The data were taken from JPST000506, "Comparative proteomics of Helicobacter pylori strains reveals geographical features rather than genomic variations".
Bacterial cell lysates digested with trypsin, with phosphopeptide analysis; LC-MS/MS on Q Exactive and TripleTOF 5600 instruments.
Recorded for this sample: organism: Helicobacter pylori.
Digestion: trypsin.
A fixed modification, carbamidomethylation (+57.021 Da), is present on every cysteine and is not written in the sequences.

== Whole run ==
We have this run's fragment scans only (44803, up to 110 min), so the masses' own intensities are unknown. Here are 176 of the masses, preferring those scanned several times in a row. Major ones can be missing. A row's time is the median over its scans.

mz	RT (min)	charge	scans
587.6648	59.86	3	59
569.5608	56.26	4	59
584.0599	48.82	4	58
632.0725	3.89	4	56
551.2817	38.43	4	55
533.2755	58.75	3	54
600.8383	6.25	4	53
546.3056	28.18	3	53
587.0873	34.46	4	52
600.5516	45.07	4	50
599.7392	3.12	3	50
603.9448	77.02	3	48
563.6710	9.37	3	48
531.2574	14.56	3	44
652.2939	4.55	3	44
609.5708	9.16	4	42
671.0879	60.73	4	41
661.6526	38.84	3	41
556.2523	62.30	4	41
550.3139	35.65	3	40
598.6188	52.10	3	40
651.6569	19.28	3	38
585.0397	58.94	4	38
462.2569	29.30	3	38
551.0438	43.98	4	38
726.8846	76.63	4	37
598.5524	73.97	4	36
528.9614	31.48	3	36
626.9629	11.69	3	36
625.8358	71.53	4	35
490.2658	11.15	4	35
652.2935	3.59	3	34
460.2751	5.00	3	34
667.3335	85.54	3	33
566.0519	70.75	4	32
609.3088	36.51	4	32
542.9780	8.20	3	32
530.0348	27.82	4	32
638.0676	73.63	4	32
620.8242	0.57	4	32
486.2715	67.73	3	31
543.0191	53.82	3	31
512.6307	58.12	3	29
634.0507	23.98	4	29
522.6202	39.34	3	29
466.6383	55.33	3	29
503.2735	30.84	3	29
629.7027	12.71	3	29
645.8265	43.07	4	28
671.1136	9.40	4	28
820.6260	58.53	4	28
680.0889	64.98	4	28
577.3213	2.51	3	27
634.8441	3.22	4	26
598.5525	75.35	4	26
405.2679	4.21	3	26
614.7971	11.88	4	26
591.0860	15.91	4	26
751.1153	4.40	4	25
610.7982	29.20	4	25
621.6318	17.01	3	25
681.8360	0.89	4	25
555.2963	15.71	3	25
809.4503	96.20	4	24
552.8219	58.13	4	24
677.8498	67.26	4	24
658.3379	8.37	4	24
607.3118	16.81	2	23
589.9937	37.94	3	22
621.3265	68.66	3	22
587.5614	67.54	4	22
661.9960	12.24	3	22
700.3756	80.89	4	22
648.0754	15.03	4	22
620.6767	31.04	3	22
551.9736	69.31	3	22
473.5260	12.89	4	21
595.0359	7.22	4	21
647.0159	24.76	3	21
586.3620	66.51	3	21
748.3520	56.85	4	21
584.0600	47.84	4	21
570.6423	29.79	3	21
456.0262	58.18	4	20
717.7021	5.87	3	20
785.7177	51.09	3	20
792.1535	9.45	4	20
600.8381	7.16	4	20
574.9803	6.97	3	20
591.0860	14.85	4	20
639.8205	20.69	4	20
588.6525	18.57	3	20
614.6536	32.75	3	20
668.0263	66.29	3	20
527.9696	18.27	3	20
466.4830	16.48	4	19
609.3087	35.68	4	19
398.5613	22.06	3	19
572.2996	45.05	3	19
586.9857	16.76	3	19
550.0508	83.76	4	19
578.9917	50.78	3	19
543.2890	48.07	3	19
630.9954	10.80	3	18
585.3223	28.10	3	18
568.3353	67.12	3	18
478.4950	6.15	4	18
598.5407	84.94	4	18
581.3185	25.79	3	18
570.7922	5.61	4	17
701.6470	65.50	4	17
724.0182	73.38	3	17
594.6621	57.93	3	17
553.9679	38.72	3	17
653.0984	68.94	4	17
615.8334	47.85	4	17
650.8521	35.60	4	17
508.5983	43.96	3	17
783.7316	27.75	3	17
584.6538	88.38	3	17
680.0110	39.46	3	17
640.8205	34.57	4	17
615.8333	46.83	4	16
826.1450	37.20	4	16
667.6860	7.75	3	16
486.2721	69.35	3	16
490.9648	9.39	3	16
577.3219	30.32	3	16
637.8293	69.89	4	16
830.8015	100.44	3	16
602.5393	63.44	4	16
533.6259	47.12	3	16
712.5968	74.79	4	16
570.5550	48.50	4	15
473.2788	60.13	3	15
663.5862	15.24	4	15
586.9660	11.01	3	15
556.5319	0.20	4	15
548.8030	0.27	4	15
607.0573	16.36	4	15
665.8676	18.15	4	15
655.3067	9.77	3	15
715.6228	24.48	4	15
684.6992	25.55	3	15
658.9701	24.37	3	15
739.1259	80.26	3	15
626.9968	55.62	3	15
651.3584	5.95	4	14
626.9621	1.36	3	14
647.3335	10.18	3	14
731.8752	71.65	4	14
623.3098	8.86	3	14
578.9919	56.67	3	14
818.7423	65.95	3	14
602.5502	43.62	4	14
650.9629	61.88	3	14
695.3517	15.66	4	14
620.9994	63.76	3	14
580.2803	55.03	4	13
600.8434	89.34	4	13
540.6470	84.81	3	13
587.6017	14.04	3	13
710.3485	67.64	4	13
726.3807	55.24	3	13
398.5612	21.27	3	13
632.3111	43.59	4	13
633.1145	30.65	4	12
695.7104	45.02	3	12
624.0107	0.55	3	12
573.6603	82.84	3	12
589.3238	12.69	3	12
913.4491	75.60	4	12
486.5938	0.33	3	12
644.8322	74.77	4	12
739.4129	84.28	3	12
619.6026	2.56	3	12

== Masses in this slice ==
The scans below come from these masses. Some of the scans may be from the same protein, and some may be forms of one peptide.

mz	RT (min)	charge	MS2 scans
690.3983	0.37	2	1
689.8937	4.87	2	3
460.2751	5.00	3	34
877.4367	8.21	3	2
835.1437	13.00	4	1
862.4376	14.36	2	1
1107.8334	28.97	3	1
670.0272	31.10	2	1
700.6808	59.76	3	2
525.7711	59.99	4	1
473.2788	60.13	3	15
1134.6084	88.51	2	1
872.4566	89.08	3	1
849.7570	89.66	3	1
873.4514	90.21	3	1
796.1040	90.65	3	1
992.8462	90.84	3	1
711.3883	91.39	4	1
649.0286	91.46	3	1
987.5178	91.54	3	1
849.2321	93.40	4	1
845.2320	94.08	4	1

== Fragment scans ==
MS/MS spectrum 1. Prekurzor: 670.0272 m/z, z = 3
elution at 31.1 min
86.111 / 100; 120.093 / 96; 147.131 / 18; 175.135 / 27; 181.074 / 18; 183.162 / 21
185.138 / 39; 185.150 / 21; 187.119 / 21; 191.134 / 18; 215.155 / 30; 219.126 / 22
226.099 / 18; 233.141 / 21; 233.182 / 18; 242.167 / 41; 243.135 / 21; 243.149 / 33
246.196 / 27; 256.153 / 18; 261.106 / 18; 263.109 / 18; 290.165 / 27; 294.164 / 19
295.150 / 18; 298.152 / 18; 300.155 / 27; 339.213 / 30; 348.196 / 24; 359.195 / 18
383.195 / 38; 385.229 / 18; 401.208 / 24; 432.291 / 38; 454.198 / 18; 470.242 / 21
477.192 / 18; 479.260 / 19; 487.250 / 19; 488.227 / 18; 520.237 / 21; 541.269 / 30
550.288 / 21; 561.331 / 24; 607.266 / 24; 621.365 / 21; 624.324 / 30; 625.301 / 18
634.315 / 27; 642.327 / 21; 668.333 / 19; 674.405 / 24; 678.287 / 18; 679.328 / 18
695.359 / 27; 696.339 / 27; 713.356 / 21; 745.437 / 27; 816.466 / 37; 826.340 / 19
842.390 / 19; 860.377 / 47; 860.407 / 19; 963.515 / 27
Peak assignments: y4 at 432.291, y5 +E at 561.331, y6 +L at 674.405, y7 +A at 745.437, y8 +A at 816.466, y9 +F at 963.515, b4 at 470.242, b5 +A at 541.269, b6 +T at 642.327, b7 +A at 713.356, b8 +M[Oxidation] at 860.407, b6-H2O at 624.324, b6-NH3 at 625.301, b7-H2O at 695.359, b7-NH3 at 696.339, b8-H2O at 842.390, int(ALES) at 401.208
Best candidate: LQNNATAM[Oxidation]LAFAALESVVK selected as M+1 [0.99]

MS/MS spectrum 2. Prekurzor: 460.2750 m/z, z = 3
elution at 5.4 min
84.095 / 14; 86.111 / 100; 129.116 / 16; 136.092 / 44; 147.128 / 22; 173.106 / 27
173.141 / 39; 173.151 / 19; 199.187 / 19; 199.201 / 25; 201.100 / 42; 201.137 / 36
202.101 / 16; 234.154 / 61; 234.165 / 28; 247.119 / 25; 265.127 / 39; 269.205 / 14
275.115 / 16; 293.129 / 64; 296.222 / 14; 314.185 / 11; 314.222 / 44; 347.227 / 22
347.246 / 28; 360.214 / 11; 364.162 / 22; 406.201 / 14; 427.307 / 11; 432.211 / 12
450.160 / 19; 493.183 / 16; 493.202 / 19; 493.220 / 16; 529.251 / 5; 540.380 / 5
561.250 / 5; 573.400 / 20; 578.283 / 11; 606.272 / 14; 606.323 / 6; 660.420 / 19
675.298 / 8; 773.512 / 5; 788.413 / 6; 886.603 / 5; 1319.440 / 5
Peak assignments: y3 +ISK at 347.227, y5 +LL at 573.400, y6 +S at 660.420, y7 +L at 773.512, y8 +I at 886.603, b3 +AEY at 364.162, b4 +E at 493.202, b5 +I at 606.272, b7-H2O at 788.413, a5 at 578.283
Best candidate: AEYEILSLLISK [0.90]

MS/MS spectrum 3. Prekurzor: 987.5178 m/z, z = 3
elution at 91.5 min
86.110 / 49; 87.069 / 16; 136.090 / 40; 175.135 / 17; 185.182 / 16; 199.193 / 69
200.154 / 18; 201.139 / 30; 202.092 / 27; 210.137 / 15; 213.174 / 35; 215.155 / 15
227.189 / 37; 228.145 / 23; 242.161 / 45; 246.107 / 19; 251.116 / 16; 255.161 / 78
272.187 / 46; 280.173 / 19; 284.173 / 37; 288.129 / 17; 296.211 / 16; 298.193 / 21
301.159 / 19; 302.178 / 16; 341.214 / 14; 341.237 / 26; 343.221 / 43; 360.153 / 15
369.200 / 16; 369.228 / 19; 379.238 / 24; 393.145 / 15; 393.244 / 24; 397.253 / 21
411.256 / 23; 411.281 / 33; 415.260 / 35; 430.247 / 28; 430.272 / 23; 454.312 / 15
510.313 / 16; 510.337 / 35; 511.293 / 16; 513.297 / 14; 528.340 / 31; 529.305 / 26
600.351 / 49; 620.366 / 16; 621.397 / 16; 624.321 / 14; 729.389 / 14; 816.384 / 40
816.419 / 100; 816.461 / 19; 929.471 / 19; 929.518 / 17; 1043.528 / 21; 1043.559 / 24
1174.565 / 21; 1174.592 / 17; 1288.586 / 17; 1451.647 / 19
Peak assignments: y3 +APR at 343.221, y4 +S at 430.247, y5 +V at 529.305, y6 +A at 600.351, y7 +E at 729.389, y8 +S at 816.419, y9 +I at 929.518, y10 +N at 1043.559, y11 +M at 1174.592, y12 +N at 1288.586, y13 +Y at 1451.647, b5 at 528.340, y5-H2O at 511.293, b4-H2O at 411.256, b5-H2O at 510.337, int(VLQ) at 341.214, int(DYN) at 393.145, int(ITTV) at 415.260
Best candidate: IITTVLQVISNVIDYNMNISEAVSAPR [0.90]

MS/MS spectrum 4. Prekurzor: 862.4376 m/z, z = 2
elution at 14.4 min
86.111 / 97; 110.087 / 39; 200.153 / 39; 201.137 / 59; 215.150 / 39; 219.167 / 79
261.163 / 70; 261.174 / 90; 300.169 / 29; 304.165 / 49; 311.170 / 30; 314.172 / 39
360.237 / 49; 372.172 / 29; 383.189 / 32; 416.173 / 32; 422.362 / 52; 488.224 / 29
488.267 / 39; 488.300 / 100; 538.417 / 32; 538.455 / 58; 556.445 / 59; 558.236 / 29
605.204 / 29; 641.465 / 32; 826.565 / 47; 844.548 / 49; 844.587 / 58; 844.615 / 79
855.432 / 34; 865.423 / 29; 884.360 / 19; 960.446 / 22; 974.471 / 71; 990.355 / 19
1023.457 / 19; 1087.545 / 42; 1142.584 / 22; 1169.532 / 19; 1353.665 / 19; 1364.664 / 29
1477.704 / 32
Peak assignments: y2 +ER at 304.165, y4 +AL at 488.267, y8 at 974.471, y9 +L at 1087.545, y11 +NY at 1364.664, y12 +L at 1477.704, b3 +VFL at 360.237
Best candidate: VFLNYLEELDALER [0.45]; or VFINYLEELDALER [0.45]
Mass alone cannot separate the I and L versions.

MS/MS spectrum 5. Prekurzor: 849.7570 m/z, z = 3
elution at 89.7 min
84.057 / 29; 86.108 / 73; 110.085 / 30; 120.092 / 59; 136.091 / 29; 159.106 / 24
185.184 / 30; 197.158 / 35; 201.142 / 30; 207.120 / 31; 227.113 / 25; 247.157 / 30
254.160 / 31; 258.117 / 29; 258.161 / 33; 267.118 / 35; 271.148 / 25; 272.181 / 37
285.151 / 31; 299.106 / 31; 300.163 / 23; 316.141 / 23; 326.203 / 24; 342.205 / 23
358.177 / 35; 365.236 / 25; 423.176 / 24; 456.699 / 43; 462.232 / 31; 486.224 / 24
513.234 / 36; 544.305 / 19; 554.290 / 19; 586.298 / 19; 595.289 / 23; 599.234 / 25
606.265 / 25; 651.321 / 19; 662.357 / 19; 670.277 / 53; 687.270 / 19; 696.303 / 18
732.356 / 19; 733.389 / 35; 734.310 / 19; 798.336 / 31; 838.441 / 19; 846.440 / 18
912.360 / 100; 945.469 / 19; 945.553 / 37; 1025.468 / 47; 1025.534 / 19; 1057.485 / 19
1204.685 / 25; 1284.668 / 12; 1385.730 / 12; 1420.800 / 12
Peak assignments: y3 +WEK at 462.232, y5 +SL at 662.357, y6 +A at 733.389, y7 +L at 846.440, y8 +V at 945.553, b5 at 599.234, b6 +A at 670.277, b7 +Q at 798.336, b8 +N at 912.360, b8 2+ at 456.699, b9 +I at 1025.468, b9 2+ at 513.234, b6-CH4SO at 606.265
Best candidate: M[Oxidation]QEHGAQNILMSFVVLASLWEK [0.90]

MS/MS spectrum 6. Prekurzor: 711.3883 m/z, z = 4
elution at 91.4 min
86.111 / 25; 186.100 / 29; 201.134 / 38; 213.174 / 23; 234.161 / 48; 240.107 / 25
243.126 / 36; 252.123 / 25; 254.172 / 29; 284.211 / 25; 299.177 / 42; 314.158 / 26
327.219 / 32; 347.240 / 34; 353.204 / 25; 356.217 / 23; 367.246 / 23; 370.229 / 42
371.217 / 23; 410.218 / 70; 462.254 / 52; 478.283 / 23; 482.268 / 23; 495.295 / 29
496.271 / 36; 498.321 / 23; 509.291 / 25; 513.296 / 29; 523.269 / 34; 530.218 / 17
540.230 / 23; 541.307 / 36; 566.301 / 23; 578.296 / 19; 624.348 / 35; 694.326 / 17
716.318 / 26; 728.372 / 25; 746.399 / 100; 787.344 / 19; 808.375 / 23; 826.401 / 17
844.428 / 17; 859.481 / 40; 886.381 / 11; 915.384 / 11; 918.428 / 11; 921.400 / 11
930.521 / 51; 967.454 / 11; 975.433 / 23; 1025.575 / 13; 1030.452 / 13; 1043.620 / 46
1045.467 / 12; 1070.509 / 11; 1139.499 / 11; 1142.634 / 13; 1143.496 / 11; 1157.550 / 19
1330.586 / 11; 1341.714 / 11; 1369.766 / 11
Peak assignments: y3 +LSK at 347.240, y4 +D at 462.254, y7 +GQV at 746.399, y8 +L at 859.481, y9 +A at 930.521, y10 +L at 1043.620, y11 +V at 1142.634, y13 +NI at 1369.766, b5 at 541.307, b8 +TDS at 844.428, b9 +M at 975.433, y7-H2O at 728.372, y10-H2O at 1025.575, y10-H2O 2+ at 513.296, b2-H2O at 240.107, b4-H2O at 410.218, b5-H2O at 523.269, b6-H2O at 624.348, b8-H2O at 826.401, b10-H2O at 1070.509, b11-H2O at 1157.550
Best candidate: EQIGITDSMLSVAQNIVLALGQVDLSK [0.90]

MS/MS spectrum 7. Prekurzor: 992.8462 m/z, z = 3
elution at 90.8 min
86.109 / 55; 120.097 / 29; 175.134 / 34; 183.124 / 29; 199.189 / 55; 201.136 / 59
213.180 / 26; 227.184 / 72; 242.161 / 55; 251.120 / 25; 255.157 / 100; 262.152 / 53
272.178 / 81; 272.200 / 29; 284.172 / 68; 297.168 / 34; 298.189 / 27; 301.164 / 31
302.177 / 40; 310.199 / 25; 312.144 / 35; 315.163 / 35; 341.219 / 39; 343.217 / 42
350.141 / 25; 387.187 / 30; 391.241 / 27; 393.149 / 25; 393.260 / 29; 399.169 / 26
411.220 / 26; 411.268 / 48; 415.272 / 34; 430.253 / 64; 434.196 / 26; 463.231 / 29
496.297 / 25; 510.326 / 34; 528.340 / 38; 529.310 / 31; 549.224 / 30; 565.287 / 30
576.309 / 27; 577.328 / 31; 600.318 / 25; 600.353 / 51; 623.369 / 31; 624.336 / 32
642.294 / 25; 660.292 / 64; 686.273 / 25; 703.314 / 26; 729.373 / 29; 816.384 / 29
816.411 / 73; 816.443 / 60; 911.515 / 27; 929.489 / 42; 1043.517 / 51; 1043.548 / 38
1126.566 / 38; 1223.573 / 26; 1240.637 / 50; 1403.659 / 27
Relative to scan 3, this peptide measures about 15.99 Da heavier. The peaks in common include that scan's b5, y3, y4, y5, y6, y7, y8 and y10.
Peak assignments: y2 +PR at 272.178, y3 +A at 343.217, y4 +S at 430.253, y5 +V at 529.310, y6 +A at 600.353, y7 +E at 729.373, y8 +S at 816.411, y9 +I at 929.489, y10 +N at 1043.548, b2 +II at 227.184, b5 +TTV at 528.340, y9-H2O at 911.515, y12-CH4SO at 1240.637, b4-H2O at 411.268, b5-H2O at 510.326, int(ISN) at 315.163, int(VLQ) at 341.219, int(SEAV) at 387.187
Best candidate: IITTVLQVISNVIDYNM[Oxidation]NISEAVSAPR [0.90]

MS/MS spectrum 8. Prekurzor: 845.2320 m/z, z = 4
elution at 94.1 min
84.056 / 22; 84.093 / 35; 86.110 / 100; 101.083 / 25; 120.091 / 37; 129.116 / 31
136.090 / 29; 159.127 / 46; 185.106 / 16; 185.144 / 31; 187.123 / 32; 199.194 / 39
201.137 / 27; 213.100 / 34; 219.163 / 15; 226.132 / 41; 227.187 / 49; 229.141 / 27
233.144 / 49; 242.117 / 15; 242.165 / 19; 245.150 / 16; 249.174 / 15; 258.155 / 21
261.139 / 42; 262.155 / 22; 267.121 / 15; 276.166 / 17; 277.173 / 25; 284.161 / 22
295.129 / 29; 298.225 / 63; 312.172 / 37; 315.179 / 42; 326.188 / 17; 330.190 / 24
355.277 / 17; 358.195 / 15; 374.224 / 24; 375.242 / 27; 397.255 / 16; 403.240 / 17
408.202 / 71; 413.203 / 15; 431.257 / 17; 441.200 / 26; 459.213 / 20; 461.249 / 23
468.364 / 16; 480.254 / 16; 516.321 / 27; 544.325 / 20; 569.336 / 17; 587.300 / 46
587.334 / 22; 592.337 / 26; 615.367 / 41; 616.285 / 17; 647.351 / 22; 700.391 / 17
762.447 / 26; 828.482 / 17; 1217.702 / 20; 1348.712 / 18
Peak assignments: y2 +EK at 276.166, y5 +PDV at 587.300, y6 +L at 700.391, y7 +K at 828.482, y10 +YLL at 1217.702, y11 +M at 1348.712, y2-H2O at 258.155, y3-NH3 at 358.195
Best candidate: SVQMPYLGLAVFSLLLALIMYLLKLPDVEK [0.30]; or SVQMPYLGLAVFSLILALIMYLLKLPDVEK [0.30]; or none of these [0.40]
Mass alone cannot separate the I and L versions.

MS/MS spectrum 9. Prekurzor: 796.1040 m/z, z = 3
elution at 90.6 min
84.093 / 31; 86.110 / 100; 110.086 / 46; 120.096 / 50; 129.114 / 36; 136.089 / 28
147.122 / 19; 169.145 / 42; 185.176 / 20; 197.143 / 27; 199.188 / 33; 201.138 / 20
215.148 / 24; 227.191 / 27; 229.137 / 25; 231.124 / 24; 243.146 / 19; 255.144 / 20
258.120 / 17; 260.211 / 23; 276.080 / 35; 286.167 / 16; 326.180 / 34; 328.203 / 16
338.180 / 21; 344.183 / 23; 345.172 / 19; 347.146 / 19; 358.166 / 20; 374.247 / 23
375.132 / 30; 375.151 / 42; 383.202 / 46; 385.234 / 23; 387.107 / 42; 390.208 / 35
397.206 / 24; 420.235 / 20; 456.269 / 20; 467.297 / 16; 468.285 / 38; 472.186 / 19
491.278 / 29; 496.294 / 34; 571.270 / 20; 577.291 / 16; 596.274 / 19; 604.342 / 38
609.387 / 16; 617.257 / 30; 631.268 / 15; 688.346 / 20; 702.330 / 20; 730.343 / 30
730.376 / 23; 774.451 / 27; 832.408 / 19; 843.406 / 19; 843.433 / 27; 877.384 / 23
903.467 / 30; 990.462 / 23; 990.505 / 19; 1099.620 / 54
Peak assignments: y3 +CLK at 420.235, y4 +A at 491.278, y5 +I at 604.342, y7 +GI at 774.451, y8 +E at 903.467, y10 +PV at 1099.620, b5 at 631.268, b6 +V at 730.343, b7 +I at 843.433, b8 +F at 990.505, a2 at 199.188
Best candidate: ILECDVIFLAIPVEGIIACLK [0.99]

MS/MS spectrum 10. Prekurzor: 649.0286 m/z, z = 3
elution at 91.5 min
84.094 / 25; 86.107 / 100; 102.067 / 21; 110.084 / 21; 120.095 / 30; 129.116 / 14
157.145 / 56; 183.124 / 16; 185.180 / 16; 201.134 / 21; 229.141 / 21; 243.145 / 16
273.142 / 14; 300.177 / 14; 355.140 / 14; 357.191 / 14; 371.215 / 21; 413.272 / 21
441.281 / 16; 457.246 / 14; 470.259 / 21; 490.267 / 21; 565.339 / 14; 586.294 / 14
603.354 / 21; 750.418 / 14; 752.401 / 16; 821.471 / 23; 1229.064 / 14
Peak assignments: y5 at 490.267, y6 +L at 603.354, y7 +F at 750.418, y8 +A at 821.471, b7-NH3 at 752.401
Best candidate: ALDLVQELLEAFLQSGAK [0.60]; or none of these [0.40]

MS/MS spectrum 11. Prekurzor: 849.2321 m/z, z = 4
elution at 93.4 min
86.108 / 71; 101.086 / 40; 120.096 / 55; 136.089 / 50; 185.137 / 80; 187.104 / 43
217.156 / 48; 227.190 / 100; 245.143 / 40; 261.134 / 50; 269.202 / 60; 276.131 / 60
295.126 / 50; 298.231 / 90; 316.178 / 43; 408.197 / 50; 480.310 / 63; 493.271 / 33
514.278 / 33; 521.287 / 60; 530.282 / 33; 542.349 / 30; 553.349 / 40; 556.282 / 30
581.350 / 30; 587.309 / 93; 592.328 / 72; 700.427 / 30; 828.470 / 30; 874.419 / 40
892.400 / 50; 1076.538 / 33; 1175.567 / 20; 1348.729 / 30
Peak assignments: y5 at 587.309, y7 +KL at 828.470, y11 at 1348.729, b2 +SV at 187.104, b8 at 892.400, b10 +LA at 1076.538, b11 +V at 1175.567, b8-H2O at 874.419
Best candidate: SVQM[Oxidation]PYLGLAVFSLLLALIMYLLKLPDVEK [0.30]; or SVQM[Oxidation]PYLGLAVFSLILALIMYLLKLPDVEK [0.30]; or none of these [0.40]
Mass alone cannot separate the I and L versions.

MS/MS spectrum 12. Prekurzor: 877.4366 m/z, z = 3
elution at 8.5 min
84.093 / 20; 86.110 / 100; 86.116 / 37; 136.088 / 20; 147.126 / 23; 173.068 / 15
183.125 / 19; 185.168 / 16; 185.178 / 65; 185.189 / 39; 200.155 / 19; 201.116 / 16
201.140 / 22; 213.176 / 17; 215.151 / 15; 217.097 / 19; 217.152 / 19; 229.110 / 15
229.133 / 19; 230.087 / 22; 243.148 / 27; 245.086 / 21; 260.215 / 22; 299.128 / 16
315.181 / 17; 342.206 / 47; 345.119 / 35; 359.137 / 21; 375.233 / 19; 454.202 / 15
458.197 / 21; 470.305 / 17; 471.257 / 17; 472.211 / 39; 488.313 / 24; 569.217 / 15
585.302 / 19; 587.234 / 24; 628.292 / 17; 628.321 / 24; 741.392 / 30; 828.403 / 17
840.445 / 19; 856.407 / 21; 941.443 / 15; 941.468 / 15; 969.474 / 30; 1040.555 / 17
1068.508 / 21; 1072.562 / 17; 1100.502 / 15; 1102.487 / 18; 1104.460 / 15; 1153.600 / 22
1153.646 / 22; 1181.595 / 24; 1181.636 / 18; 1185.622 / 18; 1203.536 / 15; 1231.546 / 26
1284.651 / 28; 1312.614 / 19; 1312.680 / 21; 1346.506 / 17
Peak assignments: y3 +DIK at 375.233, y4 +L at 488.313, y10 at 1072.562, b7 at 840.445, b9 +PM at 1068.508, b10 +L at 1181.636, b11 +M at 1312.680, y4-H2O at 470.305, y8-NH3 2+ at 471.257, y11-H2O 2+ at 585.302, b15-NH3 2+ at 828.403, a2 at 185.168, a9 at 1040.555, a10 at 1153.646
Best candidate: VIDENIRPMLMMDGGDLEILDIK [0.90]

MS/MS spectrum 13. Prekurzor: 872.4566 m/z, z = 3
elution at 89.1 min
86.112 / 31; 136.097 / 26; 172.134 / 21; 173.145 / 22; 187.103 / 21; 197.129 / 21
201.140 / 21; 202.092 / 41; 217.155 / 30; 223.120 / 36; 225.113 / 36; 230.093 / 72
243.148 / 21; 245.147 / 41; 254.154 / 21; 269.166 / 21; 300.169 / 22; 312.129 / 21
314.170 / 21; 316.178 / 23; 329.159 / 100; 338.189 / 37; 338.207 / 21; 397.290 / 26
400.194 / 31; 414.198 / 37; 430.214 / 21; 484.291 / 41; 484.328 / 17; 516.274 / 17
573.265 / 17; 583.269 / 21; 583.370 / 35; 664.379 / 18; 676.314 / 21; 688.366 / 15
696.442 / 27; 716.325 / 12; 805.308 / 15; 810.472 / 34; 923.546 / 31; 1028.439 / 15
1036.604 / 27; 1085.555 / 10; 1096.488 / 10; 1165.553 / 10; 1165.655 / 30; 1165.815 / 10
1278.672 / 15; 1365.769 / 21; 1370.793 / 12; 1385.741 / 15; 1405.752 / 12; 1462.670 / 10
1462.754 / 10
Peak assignments: y4 at 484.291, y5 +V at 583.370, y6 +L at 696.442, y7 +N at 810.472, y8 +L at 923.546, y9 +L at 1036.604, y10 +E at 1165.655, y12 +SL at 1365.769, b4 at 400.194, b3-NH3 at 312.129
Best candidate: NDVALMISYGGESLELLNLVSHLK [0.90]

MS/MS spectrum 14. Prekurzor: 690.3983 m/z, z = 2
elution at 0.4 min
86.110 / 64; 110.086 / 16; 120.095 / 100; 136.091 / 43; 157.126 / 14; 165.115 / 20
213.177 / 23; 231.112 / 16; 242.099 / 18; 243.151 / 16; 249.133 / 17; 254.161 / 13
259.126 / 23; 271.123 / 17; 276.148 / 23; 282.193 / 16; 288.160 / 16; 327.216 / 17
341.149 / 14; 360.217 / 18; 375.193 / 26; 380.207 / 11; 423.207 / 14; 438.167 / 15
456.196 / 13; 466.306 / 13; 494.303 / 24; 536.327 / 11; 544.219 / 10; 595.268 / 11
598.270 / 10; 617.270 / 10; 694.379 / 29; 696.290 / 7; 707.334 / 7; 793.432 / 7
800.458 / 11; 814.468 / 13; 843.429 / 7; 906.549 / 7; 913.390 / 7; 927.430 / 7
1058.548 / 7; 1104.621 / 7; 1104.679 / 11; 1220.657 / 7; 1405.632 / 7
Peak assignments: y2 +EK at 276.148, y3 +F at 423.207, y4 +L at 536.327, y6 +AS at 694.379, y7 +V at 793.432, y8 +L at 906.549, y10 +VV at 1104.679, b3 +FQV at 375.193, b10 at 1104.621, y2-NH3 at 259.126, y9-H2O 2+ at 494.303
Best candidate: FQVVLVASLFEK [0.99]

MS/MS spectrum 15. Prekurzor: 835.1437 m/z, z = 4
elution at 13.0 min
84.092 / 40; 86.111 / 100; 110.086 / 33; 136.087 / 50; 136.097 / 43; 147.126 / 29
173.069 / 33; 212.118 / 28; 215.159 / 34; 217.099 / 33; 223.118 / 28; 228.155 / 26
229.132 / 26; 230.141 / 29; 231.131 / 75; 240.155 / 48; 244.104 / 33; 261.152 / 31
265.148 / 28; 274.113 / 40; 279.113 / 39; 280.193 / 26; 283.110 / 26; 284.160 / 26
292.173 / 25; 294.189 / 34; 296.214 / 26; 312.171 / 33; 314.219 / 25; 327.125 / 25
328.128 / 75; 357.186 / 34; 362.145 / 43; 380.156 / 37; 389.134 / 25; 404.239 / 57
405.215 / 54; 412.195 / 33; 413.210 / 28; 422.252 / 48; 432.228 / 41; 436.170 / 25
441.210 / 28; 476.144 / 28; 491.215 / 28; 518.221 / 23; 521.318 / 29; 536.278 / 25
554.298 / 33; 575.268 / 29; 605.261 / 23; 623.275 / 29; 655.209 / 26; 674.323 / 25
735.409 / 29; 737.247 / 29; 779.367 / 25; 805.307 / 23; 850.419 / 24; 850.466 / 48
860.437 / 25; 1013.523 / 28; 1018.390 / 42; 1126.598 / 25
Peak assignments: y2 +FK at 294.189, y3 +Q at 422.252, y4 +V at 521.318, y4 2+ at 261.152, y7 +DTL at 850.466, y8 +Y at 1013.523, y9 +I at 1126.598, y13 2+ at 735.409, b8 at 737.247, b11 +PAL at 1018.390, y3-NH3 at 405.215, b4-H2O at 283.110
Best candidate: GADGSSM[Oxidation]DPALVTDGESYVATGNIYDTLVQFK [0.90]

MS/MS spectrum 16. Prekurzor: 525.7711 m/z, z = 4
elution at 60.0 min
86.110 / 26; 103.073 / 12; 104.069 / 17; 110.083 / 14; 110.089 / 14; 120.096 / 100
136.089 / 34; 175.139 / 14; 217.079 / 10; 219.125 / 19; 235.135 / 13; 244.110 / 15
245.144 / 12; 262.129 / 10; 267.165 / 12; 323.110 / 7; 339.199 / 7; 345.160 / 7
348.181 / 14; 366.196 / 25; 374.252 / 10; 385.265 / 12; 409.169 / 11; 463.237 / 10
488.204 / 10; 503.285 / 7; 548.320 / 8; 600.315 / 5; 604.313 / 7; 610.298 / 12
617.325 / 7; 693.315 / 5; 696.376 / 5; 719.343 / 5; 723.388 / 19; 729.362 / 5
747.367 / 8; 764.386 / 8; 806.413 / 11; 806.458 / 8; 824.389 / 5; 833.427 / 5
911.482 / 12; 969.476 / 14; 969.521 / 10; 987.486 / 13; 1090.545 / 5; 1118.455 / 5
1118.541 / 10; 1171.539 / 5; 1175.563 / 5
Peak assignments: y3 +NLK at 374.252, y4 +E at 503.285, y5 +N at 617.325, y6 +F at 764.386, y7 +F at 911.482, b4 at 463.237, b5 +F at 610.298, b6 +L at 723.388, b8 +TY at 987.486, b9 +M at 1118.541, y5-NH3 at 600.315, y6-NH3 at 747.367, b3-H2O at 348.181, b7-H2O at 806.413, b8-H2O at 969.476, b10-H2O at 1171.539, a9 at 1090.545
Best candidate: DLHPFLTYMAFFNENLK [0.99]

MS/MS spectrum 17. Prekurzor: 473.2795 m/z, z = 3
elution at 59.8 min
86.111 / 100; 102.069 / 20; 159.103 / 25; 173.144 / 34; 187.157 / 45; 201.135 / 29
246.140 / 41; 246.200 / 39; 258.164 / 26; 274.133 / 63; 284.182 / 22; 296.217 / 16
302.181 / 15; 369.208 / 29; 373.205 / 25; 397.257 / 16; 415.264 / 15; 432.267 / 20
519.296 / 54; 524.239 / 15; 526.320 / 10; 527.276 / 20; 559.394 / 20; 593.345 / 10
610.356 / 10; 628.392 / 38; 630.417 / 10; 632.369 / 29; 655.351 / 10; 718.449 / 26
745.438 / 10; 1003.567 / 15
Peak assignments: y3 +WVK at 432.267, y4 +S at 519.296, y5 +I at 632.369, y6 +L at 745.438, y8 +EE at 1003.567, b3 +TLS at 302.181, b4 +L at 415.264, y10-H2O 2+ at 593.345, b4-H2O at 397.257, b6-H2O at 655.351
Best candidate: TLSLEELISWVK [0.99]

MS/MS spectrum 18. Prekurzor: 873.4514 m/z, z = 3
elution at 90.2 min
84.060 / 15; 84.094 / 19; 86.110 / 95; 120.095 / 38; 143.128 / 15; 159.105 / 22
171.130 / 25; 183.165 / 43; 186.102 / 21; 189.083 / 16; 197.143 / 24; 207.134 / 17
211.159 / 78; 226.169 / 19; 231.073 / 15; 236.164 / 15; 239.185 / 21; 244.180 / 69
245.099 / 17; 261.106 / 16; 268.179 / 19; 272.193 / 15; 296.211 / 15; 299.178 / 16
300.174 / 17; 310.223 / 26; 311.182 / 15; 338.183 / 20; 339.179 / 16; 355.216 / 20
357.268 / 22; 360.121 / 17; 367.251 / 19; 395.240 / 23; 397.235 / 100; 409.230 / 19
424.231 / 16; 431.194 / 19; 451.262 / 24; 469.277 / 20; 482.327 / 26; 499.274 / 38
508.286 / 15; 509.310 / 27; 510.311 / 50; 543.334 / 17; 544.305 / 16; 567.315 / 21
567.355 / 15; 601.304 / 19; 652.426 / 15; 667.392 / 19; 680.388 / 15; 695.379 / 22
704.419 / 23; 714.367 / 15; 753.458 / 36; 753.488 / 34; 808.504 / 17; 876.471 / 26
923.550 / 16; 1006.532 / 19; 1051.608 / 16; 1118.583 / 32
Peak assignments: y4 at 543.334, y6 +PL at 753.458, y8 +GL at 923.550, y10 +GA at 1051.608, b4 at 431.194, b6 +LG at 601.304, b7 +L at 714.367
Best candidate: LGMELGLFSFDDEIGAGLPLWLPK [0.90]

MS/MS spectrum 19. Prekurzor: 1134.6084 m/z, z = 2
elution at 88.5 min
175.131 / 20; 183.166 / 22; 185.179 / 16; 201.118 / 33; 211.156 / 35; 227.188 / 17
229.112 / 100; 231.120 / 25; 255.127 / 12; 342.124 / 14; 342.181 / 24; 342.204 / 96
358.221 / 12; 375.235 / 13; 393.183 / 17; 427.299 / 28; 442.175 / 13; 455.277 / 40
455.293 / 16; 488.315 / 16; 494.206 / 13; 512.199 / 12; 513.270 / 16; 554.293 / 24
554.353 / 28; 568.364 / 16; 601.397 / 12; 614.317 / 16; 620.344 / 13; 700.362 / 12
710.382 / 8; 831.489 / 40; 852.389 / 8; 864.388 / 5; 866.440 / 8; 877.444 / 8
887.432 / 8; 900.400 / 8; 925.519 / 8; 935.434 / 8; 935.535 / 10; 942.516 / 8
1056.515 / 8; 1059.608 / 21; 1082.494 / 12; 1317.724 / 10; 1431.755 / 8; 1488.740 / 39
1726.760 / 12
Peak assignments: y3 +SIR at 375.235, y4 +L at 488.315, y5 +I at 601.397, y7 +TE at 831.489, y9 +VE at 1059.608, y11 +EE at 1317.724, y12 +N at 1431.755, y13 +G at 1488.740, b3 +IPM at 342.181, b4 +I at 455.277, b5 +L at 568.364, y3-NH3 at 358.221, y8-H2O at 942.516
Best candidate: IPMILVLGNEEVETEILSIR [0.99]

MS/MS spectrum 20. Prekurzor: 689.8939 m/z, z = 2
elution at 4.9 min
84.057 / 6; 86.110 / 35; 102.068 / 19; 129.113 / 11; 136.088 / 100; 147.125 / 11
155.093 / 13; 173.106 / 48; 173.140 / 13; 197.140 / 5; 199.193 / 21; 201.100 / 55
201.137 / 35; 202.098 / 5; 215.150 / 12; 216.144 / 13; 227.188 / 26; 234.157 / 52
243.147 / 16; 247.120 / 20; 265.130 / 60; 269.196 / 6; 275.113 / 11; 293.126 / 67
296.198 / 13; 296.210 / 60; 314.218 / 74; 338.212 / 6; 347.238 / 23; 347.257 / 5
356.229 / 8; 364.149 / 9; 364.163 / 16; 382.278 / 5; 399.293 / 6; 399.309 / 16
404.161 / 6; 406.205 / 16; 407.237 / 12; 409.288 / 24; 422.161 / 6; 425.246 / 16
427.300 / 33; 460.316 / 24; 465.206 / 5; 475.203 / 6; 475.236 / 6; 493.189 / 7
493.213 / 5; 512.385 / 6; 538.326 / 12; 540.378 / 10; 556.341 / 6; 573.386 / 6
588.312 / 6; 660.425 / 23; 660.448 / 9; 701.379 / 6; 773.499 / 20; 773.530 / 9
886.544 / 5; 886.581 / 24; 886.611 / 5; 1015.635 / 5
Same neutral mass as scan 2, in a different charge state. Shared peaks include scan 2's y5, y6, y7 and y8.
Peak assignments: y3 +ISK at 347.238, y4 +L at 460.316, y5 +L at 573.386, y6 +S at 660.425, y7 +L at 773.499, y8 +I at 886.611, y9 +E at 1015.635, b3 +AEY at 364.149, b4 +E at 493.189
Best candidate: AEYEILSLLISK [0.90]

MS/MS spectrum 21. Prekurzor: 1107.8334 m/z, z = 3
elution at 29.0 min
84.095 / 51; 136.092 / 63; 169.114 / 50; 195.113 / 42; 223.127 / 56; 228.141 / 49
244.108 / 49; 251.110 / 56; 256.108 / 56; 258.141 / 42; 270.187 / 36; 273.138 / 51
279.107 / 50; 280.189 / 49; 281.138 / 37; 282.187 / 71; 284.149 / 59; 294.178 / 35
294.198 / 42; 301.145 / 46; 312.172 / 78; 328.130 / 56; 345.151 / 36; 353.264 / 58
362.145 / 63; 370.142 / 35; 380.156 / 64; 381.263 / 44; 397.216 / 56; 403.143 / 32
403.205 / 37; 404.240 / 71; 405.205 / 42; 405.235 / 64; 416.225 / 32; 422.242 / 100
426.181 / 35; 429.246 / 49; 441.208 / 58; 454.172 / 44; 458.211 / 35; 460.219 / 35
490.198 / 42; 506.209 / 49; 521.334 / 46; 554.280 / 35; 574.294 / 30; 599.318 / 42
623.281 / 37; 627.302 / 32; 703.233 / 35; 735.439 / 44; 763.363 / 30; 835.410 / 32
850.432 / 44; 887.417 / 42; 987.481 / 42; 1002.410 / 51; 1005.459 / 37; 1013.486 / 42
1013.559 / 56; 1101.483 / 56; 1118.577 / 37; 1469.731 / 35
Peak assignments: y2 +FK at 294.178, y3 +Q at 422.242, y6 +TLV at 735.439, y7 +D at 850.432, y8 +Y at 1013.559, y13 at 1469.731, b11 at 1002.410, b12 +V at 1101.483, y3-NH3 at 405.205, b5-H2O at 370.142, b8-H2O at 703.233
Best candidate: GADGSSMDPALVTDGESYVATGNIYDTLVQFK [0.60]; or none of these [0.40]

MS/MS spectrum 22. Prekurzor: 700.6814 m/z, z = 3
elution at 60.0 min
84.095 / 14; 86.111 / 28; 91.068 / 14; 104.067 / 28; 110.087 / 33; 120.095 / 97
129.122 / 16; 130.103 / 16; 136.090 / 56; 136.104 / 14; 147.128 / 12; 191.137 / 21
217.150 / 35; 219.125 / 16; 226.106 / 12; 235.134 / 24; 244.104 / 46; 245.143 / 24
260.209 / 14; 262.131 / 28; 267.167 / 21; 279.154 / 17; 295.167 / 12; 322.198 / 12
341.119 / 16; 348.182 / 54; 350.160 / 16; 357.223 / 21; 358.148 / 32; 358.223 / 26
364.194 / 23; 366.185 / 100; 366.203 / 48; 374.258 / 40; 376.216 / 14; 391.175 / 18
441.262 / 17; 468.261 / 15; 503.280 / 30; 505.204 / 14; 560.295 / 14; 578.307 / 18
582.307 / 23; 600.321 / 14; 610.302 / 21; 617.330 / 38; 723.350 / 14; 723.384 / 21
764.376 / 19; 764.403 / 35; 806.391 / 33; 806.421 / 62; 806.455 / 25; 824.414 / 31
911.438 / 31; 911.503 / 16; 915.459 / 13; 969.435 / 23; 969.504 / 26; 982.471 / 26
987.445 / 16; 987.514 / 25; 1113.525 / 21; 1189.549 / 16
The same neutral mass as scan 16, in a different charge state and at about the same time. Shared peaks include scan 16's b5, b6, y4, y5 and y6.
Peak assignments: y4 at 503.280, y5 +N at 617.330, y6 +F at 764.403, y7 +F at 911.438, y8 +A at 982.471, y9 +M at 1113.525, b3 +DLH at 366.185, b5 +PF at 610.302, b6 +L at 723.384, b7 +T at 824.414, b8 +Y at 987.514, b10 +MA at 1189.549, y3-NH3 at 357.223, y5-NH3 at 600.321, b7-H2O at 806.421, b8-H2O at 969.504, a5 at 582.307, int(FNEN) at 505.204
Best candidate: DLHPFLTYMAFFNENLK [0.99]

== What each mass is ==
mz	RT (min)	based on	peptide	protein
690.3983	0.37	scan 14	FQVVLVASLFEK	N-carbamoylputrescine amidase (A0A0L0PBC8)
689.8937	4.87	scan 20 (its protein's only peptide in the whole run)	AEYEILSLLISK	arsR (rests on one peptide)
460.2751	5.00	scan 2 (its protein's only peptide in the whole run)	AEYEILSLLISK	arsR (rests on one peptide)
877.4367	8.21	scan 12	VIDENIRPMLMMDGGDLEILDIK	Nitrogen fixation protein NifU (A0A1A9H9P8)
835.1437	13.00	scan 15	GADGSSM[Oxidation]DPALVTDGESYVATGNIYDTLVQFK	ABC transporter substrate-binding protein (A0ABD7CB08)
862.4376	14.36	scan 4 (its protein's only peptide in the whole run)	VFLNYLEELDALER (I or L uncertain)	Sodium:calcium antiporter (A0AAC8SAQ3) (rests on one peptide)
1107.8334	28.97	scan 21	GADGSSMDPALVTDGESYVATGNIYDTLVQFK (uncertain)	ABC transporter substrate-binding protein (A0ABD7CB08), if the peptide is right
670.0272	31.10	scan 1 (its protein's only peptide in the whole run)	LQNNATAM[Oxidation]LAFAALESVVK selected as M+1	cagW (rests on one peptide)
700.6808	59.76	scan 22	DLHPFLTYMAFFNENLK	a variant or close relative of COG2958 family protein (A0AAE7TSC9)
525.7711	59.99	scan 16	DLHPFLTYMAFFNENLK	a variant or close relative of COG2958 family protein (A0AAE7TSC9)
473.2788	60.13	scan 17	TLSLEELISWVK	Succinyldiaminopimelate transaminase (A0A7K1P1V2)
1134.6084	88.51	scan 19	IPMILVLGNEEVETEILSIR	thrS
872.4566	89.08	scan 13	NDVALMISYGGESLELLNLVSHLK	a variant or close relative of KpsF/GutQ family sugar-phosphate isomerase (A0AAE7PK64)
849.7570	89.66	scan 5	M[Oxidation]QEHGAQNILMSFVVLASLWEK	proS
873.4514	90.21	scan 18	LGMELGLFSFDDEIGAGLPLWLPK	a variant or close relative of thrS
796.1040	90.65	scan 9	ILECDVIFLAIPVEGIIACLK	prephenate dehydrogenase (A0A6F8E872)
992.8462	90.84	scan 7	IITTVLQVISNVIDYNM[Oxidation]NISEAVSAPR	Glutathione hydrolase proenzyme (Q9F5N9)
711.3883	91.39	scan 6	EQIGITDSMLSVAQNIVLALGQVDLSK	hopF
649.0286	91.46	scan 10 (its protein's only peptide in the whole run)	ALDLVQELLEAFLQSGAK (uncertain)	hemC, if the peptide is right (rests on one peptide)
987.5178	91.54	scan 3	IITTVLQVISNVIDYNMNISEAVSAPR	Glutathione hydrolase proenzyme (Q9F5N9)
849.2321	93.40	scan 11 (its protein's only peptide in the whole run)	SVQM[Oxidation]PYLGLAVFSLLLALIMYLLKLPDVEK (only a guess)	gluP, if the peptide is right (rests on one peptide)
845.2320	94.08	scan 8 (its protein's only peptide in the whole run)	SVQMPYLGLAVFSLLLALIMYLLKLPDVEK (only a guess)	gluP, if the peptide is right (rests on one peptide)

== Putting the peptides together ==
- Scans 18 and 19: 2 peptides of Threonine--tRNA ligase (thrS, P56071) or of its close relatives.